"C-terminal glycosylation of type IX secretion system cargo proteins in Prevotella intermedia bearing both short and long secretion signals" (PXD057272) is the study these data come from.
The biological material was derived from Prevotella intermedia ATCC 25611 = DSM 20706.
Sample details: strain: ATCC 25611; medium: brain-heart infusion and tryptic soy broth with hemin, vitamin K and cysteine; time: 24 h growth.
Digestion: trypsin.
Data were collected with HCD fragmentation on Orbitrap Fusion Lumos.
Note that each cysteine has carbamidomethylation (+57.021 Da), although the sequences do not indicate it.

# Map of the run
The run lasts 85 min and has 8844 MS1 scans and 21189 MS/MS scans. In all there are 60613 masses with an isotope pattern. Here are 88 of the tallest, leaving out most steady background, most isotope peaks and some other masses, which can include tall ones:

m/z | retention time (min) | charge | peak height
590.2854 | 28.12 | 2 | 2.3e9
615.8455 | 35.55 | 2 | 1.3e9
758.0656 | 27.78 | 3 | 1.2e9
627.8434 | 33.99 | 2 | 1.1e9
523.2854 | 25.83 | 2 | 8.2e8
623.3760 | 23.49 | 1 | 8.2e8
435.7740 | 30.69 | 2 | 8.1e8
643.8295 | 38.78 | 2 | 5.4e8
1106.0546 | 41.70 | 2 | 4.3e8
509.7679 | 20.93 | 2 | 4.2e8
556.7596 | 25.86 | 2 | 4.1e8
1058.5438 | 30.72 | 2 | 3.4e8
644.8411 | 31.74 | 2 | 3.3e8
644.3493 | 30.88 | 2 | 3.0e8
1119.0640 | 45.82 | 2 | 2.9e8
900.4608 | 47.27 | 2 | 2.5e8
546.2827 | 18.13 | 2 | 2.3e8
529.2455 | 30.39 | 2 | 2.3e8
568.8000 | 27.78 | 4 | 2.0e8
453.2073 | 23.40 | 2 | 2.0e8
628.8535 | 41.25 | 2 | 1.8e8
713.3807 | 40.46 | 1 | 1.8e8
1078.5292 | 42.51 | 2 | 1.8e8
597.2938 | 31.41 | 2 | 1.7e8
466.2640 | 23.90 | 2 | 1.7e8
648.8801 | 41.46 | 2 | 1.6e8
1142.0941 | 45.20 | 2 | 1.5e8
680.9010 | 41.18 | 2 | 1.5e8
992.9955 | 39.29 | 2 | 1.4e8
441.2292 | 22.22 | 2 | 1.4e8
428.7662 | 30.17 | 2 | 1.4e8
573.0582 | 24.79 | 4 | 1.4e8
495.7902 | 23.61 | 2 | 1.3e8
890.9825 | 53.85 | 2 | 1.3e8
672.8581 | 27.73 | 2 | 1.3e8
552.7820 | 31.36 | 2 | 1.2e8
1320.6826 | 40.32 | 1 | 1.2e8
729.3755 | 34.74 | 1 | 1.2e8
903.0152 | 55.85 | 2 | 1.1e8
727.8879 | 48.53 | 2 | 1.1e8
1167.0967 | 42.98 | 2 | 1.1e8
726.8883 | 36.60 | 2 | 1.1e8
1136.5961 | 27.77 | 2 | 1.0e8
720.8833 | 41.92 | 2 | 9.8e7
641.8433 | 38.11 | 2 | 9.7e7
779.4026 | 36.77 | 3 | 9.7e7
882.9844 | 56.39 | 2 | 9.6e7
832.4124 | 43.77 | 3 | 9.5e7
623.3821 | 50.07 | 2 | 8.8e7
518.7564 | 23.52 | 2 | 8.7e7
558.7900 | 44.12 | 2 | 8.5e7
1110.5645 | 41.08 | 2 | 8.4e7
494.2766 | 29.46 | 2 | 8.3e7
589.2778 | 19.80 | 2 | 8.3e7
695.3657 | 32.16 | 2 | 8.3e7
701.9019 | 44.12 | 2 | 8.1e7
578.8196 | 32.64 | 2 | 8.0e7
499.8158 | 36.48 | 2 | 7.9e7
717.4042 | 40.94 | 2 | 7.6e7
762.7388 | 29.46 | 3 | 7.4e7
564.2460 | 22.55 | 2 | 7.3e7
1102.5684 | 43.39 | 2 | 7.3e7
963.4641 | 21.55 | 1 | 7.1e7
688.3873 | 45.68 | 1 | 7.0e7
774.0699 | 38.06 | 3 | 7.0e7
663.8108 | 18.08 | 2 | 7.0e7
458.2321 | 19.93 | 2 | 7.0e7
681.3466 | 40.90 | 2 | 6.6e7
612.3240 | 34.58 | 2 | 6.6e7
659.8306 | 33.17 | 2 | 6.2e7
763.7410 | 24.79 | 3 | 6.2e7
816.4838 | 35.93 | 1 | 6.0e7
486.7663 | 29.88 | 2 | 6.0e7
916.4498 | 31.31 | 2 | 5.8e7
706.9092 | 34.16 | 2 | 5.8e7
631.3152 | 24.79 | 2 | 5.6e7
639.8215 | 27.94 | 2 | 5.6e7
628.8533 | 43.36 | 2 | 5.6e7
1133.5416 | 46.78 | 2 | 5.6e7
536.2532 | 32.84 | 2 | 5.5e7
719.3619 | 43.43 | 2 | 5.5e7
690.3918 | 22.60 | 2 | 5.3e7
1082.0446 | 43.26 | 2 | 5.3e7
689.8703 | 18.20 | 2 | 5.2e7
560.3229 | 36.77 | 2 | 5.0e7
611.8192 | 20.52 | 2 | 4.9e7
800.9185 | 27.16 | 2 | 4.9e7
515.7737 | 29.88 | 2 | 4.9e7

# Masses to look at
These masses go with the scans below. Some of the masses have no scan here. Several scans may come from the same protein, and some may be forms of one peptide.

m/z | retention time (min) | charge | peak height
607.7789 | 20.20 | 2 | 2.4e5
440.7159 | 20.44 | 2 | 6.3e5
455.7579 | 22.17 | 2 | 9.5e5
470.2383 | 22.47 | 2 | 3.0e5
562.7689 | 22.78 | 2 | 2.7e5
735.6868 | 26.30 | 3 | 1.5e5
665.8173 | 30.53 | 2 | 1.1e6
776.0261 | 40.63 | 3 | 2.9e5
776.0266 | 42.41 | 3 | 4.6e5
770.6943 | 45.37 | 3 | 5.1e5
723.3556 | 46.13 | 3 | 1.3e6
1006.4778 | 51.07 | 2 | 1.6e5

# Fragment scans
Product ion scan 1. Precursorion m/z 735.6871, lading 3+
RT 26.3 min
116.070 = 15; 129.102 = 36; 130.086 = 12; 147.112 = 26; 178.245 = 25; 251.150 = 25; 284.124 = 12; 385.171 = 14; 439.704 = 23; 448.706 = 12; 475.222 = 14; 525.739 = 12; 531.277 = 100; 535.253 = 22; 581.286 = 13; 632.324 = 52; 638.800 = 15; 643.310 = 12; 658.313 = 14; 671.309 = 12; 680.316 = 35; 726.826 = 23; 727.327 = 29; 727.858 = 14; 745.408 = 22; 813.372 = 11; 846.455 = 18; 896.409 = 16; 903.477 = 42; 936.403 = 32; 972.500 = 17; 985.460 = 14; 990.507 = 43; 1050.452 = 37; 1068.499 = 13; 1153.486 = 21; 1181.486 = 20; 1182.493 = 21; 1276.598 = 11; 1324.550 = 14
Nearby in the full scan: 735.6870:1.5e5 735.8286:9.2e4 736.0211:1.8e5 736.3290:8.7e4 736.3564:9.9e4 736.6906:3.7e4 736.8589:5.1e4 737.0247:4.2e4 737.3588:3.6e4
Ion assignments:
147.11	y1
531.28	y5
632.32	y6
745.41	y7
846.46	y8
903.48	y9
990.51	y10
251.15	b2
813.37	b8
985.46	b10
129.10	y1-H2O
130.09	y1-NH3
116.07	y2-NH3++
972.50	y10-H2O
896.41	b9-H2O
448.71	b9-H2O++
1068.50	b11-H2O
284.12	int(PGE)
385.17	int(TPGE)
Plausible peptides:
1. LHTSN[+0.9840]GTTTATESGTITPGETK, likely
Source protein: Adhesin (CTM62_01385, A0A2D3L4L0), if the peptide is right

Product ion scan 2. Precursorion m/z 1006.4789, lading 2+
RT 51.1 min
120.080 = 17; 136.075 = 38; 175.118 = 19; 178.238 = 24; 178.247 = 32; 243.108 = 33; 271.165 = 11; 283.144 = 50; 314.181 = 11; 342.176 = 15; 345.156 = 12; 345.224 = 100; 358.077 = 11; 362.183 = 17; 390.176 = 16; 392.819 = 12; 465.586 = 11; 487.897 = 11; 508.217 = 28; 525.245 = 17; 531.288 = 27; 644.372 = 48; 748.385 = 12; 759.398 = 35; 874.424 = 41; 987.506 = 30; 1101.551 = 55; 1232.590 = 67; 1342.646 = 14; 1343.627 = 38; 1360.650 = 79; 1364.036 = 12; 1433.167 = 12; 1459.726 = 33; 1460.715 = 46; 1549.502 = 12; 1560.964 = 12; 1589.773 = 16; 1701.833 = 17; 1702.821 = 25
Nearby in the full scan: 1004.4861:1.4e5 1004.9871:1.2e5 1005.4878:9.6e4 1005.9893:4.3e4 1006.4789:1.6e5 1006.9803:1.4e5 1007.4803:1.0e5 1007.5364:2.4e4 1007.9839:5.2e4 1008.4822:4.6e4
Ion assignments:
175.12	y1
345.22	y3
531.29	y5
644.37	y6
759.40	y7
874.42	y8
987.51	y9
1101.55	y10
1232.59	y11
1360.65	y12
1459.73	y13
1701.83	y17
1342.65	y12-H2O
1343.63	y12-NH3
283.14	a2
243.11	int(GGGA)
120.08	F immonium
136.08	Y immonium
Plausible peptides:
1. YFGGGAVQMNIDDLADGIR, near certain
Source protein: Clostripain family protein (CTM46_02025, A0A2D3LIA1)

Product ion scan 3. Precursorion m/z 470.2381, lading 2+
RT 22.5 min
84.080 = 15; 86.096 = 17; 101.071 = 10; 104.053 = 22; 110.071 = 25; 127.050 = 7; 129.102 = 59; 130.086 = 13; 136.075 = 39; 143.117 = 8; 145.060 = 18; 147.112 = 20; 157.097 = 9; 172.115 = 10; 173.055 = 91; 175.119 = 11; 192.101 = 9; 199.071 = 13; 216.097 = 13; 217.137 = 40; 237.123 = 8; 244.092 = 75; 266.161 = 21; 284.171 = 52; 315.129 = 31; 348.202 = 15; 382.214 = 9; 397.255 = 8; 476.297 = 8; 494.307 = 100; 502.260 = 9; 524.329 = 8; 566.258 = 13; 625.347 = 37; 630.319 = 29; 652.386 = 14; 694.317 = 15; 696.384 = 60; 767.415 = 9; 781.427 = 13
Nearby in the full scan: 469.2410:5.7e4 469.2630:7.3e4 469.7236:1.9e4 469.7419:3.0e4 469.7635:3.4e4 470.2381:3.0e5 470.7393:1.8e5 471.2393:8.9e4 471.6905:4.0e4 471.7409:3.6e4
Ion assignments:
147.11	y1
284.17	y2
397.26	y3
494.31	y4
625.35	y5
696.38	y6
767.42	y7
173.06	b2
244.09	b3
315.13	b4
129.10	y1-H2O
130.09	y1-NH3
266.16	y2-H2O
476.30	y4-H2O
145.06	a2
216.10	a3
348.20	int(PIH)
84.08	K-NH3 immonium
86.10	L/I immonium
104.05	M immonium
110.07	H immonium
Plausible peptides:
1. DGAAMPIHK, near certain
Source protein: Adhesin (CTM62_01385, A0A2D3L4L0)

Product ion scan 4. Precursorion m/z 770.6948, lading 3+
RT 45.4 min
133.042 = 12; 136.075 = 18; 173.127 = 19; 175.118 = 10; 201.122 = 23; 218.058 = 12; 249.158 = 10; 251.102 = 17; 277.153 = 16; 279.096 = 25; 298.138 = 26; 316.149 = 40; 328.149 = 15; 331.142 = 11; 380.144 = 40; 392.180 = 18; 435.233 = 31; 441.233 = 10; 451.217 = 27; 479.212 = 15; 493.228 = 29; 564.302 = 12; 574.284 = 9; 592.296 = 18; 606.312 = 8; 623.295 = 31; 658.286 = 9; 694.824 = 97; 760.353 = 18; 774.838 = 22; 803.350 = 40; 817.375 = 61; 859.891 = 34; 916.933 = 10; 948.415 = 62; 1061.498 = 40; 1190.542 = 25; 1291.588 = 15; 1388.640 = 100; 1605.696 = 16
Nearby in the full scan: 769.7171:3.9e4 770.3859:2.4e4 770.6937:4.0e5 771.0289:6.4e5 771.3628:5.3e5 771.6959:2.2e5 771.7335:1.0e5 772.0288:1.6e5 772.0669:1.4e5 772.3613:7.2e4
Ion assignments:
175.12	y1
435.23	y3
623.30	y5
760.35	y6
817.38	y7
948.42	y8
1061.50	y9
1190.54	y10
1291.59	y11
1388.64	y12
694.82	y12++
774.84	y13++
1605.70	y14
803.35	y14++
859.89	y15++
201.12	b2
316.15	b3
479.21	b4
592.30	b5
298.14	b3-H2O
574.28	b5-H2O
173.13	a2
451.22	a4
564.30	a5
218.06	int(GC)
249.16	int(YL-CO)
251.10	int(DY-CO)
277.15	int(YL)
279.10	int(DY)
328.15	int(PTE)
331.14	int(IGC)
380.14	int(TDY)
392.18	int(DYL)
441.23	int(PTEI)
493.23	int(TDYL)
133.04	C(cam) immonium
136.08	Y immonium
Plausible peptides:
1. VTDYLIGCPTEIMGHGMPYR, near certain
Source protein: Clostripain family protein (CTM46_02025, A0A2D3LIA1)

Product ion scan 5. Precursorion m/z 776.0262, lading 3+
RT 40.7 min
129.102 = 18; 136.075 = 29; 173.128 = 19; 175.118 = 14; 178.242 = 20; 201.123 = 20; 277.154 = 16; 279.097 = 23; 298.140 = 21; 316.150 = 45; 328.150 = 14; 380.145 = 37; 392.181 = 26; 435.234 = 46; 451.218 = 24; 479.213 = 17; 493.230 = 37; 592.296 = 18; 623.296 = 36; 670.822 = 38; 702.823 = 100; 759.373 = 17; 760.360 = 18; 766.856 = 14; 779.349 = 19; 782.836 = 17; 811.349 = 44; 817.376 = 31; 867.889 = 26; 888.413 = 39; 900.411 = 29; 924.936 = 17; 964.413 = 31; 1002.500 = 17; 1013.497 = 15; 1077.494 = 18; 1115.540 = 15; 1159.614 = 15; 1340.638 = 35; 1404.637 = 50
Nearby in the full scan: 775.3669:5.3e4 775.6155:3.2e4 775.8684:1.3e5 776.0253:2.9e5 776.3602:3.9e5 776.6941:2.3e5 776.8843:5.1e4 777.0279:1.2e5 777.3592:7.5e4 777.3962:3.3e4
Compared with scan 4, this peptide measures about 15.99 Da heavier. The peaks in common include that scan's b3, b4, b5, y1, y3, y5, y6 and y7. Shifted by that mass, divided by the ion's charge: that scan's y8 to 964.41, y9 to 1077.49, y12 to 1404.64, y12++ to 702.82, y13++ to 782.84.
Ion assignments:
175.12	y1
435.23	y3
623.30	y5
760.36	y6
817.38	y7
964.41	y8
1077.49	y9
1404.64	y12
702.82	y12++
782.84	y13++
811.35	y14++
867.89	y15++
201.12	b2
316.15	b3
479.21	b4
592.30	b5
900.41	y8-CH4SO
1013.50	y9-CH4SO
1340.64	y12-CH4SO
670.82	y12-CH4SO++
779.35	y14-CH4SO++
298.14	b3-H2O
173.13	a2
451.22	a4
277.15	int(YL)
279.10	int(DY)
328.15	int(PTE)
380.15	int(TDY)
392.18	int(DYL)
493.23	int(TDYL)
136.08	Y immonium
Plausible peptides:
1. VTDYLIGCPTEIM[+15.9949]GHGMPYR, near certain
Source protein: Clostripain family protein (CTM46_02025, A0A2D3LIA1)

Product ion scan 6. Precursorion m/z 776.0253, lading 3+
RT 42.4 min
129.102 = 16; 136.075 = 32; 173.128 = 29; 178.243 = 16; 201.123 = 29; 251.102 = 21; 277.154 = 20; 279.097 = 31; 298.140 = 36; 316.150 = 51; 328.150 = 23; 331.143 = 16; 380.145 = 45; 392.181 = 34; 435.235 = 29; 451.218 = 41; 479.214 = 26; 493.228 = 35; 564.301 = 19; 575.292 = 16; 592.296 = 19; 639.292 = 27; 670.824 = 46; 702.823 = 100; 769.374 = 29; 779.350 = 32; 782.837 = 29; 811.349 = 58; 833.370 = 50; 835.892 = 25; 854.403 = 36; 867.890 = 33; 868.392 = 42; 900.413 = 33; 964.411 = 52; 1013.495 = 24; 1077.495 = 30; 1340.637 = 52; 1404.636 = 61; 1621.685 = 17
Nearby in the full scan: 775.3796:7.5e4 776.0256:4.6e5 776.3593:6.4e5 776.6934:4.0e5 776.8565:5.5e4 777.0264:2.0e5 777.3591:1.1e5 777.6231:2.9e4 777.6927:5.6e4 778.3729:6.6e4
Same precursor as scan 5, but 2 min later. A modification may sit on another residue here, which would move the fragments between the two sites. Shared peaks include scan 5's y3, y8, y9, y12, y12++, y13++, y14++ and y15++.
Ion assignments:
435.24	y3
639.29	y5
833.37	y7
964.41	y8
1077.50	y9
1404.64	y12
702.82	y12++
782.84	y13++
1621.69	y14
811.35	y14++
867.89	y15++
201.12	b2
316.15	b3
479.21	b4
592.30	b5
575.29	y5-CH4SO
769.37	y7-CH4SO
900.41	y8-CH4SO
1013.50	y9-CH4SO
1340.64	y12-CH4SO
670.82	y12-CH4SO++
779.35	y14-CH4SO++
835.89	y15-CH4SO++
298.14	b3-H2O
173.13	a2
451.22	a4
564.30	a5
251.10	int(DY-CO)
277.15	int(YL)
279.10	int(DY)
328.15	int(PTE)
331.14	int(IGC)
380.15	int(TDY)
392.18	int(DYL)
493.23	int(TDYL)
136.08	Y immonium
868.39	y15++ isotope
Plausible peptides:
1. VTDYLIGCPTEIMGHGM[+15.9949]PYR, near certain
Source protein: Clostripain family protein (CTM46_02025, A0A2D3LIA1)

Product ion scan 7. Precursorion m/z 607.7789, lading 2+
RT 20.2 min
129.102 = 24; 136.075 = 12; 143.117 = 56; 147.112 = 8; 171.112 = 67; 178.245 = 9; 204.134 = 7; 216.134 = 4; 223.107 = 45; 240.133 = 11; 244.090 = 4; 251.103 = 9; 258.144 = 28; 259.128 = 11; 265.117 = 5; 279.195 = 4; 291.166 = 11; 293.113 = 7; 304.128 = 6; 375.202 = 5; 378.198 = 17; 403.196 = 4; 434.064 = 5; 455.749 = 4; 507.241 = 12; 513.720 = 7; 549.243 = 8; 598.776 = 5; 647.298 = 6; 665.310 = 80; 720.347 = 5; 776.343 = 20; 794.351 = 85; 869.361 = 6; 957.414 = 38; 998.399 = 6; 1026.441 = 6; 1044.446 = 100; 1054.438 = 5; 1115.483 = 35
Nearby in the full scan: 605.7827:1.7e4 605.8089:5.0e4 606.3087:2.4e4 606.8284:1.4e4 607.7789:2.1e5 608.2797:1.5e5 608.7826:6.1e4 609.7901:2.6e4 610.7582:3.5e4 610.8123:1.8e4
Ion assignments:
147.11	y1
204.13	y2
291.17	y3
378.20	y4
507.24	y5
665.31	y7
794.35	y8
957.41	y9
1044.45	y10
1115.48	y11
171.11	b2
258.14	b3
129.10	y1-H2O
647.30	y7-H2O
776.34	y8-H2O
1026.44	y10-H2O
513.72	y10-H2O++
549.24	y11-H2O++
240.13	b3-H2O
403.20	b4-H2O
143.12	a2
598.78	precursor-H2O++
223.11	int(SY-CO)
251.10	int(SY)
265.12	int(YE-CO)
293.11	int(YE)
136.08	Y immonium
Plausible peptides:
1. VASYEGTESSGK, near certain
Source protein: Hypoxanthine phosphoribosyltransferase (hpt, A0A0S3UIY6)

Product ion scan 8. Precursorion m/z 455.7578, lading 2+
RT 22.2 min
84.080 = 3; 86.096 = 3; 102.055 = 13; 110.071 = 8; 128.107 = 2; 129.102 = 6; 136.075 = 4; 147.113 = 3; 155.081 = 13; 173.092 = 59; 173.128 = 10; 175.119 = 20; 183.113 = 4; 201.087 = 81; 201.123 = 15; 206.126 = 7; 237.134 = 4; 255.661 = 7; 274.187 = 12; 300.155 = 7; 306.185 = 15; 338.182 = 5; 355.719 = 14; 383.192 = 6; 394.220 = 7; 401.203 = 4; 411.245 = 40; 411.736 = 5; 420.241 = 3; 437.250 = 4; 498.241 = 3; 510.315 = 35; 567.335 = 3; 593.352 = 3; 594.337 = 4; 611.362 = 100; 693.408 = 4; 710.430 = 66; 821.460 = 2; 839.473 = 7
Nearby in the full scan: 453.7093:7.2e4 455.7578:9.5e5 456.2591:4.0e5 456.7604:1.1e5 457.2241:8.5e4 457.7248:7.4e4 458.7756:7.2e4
Ion assignments:
175.12	y1
274.19	y2
411.25	y3
510.32	y4
255.66	y4++
611.36	y5
306.19	y5++
710.43	y6
355.72	y6++
839.47	y7
420.24	y7++
201.09	b2
300.16	b3
401.20	b4
394.22	y3-NH3
593.35	y5-H2O
594.34	y5-NH3
693.41	y6-NH3
821.46	y7-H2O
383.19	b4-H2O
173.09	a2
173.13	int(VT-CO)
183.11	int(VT-H2O)
201.12	int(VT)
237.13	int(VH)
338.18	int(TVH)
437.25	int(VTVH)
102.06	E immonium
110.07	H immonium
Plausible peptides:
1. AEVTVHVR, near certain
Source protein: Adhesin (CTM62_01385, A0A2D3L4L0)

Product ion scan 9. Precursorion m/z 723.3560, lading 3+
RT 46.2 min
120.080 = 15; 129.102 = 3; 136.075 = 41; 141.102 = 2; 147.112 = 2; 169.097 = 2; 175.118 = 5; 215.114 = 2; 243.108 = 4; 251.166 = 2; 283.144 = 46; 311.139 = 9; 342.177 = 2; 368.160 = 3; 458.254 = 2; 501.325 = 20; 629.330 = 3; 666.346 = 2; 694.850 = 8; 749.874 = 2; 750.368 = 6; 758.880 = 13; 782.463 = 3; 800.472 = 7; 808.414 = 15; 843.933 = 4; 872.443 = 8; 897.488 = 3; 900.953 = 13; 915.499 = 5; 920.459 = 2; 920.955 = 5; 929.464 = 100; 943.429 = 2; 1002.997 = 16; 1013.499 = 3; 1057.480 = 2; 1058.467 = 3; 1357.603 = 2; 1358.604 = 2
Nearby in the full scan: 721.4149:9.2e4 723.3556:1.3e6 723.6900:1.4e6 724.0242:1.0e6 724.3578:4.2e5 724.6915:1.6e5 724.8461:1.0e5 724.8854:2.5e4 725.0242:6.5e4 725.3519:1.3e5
Relative to scan 2, this peptide measures about 156.10 Da heavier. The peaks in common include that scan's y1. Moved by the same mass: that scan's y3 to 501.33 (y4 here), y6 to 800.47 (y7 here), y7 to 915.50 (y8 here).
Ion assignments:
175.12	y1
501.33	y4
251.17	y4++
800.47	y7
915.50	y8
458.25	y8++
629.33	y11++
694.85	y12++
758.88	y13++
808.41	y14++
843.93	y15++
872.44	y16++
900.95	y17++
929.46	y18++
1003.00	y19++
311.14	b2
368.16	b3
782.46	y7-H2O
897.49	y8-H2O
1013.50	y9-NH3
749.87	y13-H2O++
750.37	y13-NH3++
920.46	y18-H2O++
920.96	y18-NH3++
283.14	a2
243.11	int(GGGA)
120.08	F immonium
136.08	Y immonium
Plausible peptides:
1. YFGGGAVQMNIDDLADGIRR, near certain
Source protein: Clostripain family protein (CTM46_02025, A0A2D3LIA1)

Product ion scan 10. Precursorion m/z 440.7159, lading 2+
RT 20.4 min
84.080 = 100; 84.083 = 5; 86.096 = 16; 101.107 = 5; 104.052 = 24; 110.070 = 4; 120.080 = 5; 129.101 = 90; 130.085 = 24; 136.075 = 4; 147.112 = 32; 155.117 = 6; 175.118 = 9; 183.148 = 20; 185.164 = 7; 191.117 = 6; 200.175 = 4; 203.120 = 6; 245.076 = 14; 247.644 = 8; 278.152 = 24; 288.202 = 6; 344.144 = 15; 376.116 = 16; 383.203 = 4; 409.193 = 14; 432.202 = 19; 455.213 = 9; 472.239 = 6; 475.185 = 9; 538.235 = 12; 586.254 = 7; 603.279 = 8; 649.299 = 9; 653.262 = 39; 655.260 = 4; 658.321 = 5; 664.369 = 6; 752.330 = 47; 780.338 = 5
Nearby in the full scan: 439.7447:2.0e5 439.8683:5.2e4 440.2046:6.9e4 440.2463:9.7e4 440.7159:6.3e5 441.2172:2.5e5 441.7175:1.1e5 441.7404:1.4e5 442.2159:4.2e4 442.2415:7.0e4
Ion assignments:
147.11	y1
278.15	y2
409.19	y3
538.24	y4
653.26	y5
752.33	y6
472.24	b4
603.28	b5
129.10	y1-H2O
130.09	y1-NH3
455.21	b4-NH3
586.25	b5-NH3
101.11	a1
200.18	a2
432.20	precursor-NH3++
245.08	int(DE)
344.14	int(VDE)
376.12	int(DEM)
475.19	int(VDEM)
84.08	K-NH3 immonium
104.05	M immonium
Plausible peptides:
1. KVDEMMK, near certain
Source protein: a variant or close relative of Clostripain family protein (CTM46_02025, A0A2D3LIA1)

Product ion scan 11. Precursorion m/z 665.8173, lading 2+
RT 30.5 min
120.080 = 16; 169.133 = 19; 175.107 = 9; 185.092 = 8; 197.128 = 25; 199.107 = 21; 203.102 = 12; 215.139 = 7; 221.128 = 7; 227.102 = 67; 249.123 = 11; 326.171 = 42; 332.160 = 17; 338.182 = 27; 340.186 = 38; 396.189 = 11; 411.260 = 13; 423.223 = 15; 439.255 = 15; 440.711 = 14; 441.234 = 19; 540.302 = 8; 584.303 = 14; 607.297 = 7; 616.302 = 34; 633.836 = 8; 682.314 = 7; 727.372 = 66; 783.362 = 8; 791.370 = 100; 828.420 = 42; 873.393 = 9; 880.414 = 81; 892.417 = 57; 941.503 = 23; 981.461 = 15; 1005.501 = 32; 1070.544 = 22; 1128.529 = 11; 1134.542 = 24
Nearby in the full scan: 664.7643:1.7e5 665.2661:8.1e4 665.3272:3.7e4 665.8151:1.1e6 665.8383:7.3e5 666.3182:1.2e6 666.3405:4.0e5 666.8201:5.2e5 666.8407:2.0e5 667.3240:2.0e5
Ion assignments:
338.18	y2
682.31	y6
783.36	y7
880.41	y8
440.71	y8++
981.46	y9
1128.53	y10
203.10	b2
185.09	b2-H2O
332.16	b3-H2O
175.11	a2
120.08	F immonium
Plausible peptides:
1. TTFTPTATGDYR, near certain
Source protein: Adhesin (CTM62_01385, A0A2D3L4L0)

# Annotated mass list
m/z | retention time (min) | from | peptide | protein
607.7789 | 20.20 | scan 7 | VASYEGTESSGK | hpt
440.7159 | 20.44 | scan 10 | KVDEMMK | a variant or close relative of Clostripain family protein (A0A2D3LIA1)
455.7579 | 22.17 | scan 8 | AEVTVHVR | Adhesin (A0A2D3L4L0)
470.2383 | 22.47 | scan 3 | DGAAMPIHK | Adhesin (A0A2D3L4L0)
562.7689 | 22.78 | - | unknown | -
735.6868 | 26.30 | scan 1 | LHTSN[+0.9840]GTTTATESGTITPGETK (uncertain) | Adhesin (A0A2D3L4L0), if the peptide is right
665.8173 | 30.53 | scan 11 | TTFTPTATGDYR | Adhesin (A0A2D3L4L0)
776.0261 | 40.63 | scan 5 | VTDYLIGCPTEIM[+15.9949]GHGMPYR | Clostripain family protein (A0A2D3LIA1)
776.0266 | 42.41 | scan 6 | VTDYLIGCPTEIMGHGM[+15.9949]PYR | Clostripain family protein (A0A2D3LIA1)
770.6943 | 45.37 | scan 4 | VTDYLIGCPTEIMGHGMPYR | Clostripain family protein (A0A2D3LIA1)
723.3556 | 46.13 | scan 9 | YFGGGAVQMNIDDLADGIRR | Clostripain family protein (A0A2D3LIA1)
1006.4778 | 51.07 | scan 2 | YFGGGAVQMNIDDLADGIR | Clostripain family protein (A0A2D3LIA1)

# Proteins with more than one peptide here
- Scans 2, 4, 5, 6, 9 and 10: 4 peptides of Clostripain family protein (CTM46_02025, A0A2D3LIA1) or of its close relatives.
- Scans 3, 8 and 11: 3 peptides of Adhesin (CTM62_01385, A0A2D3L4L0). These scans cover residues 159-170, 245-253 and 581-588 of its 1007 residues. Scan 1 may belong here too.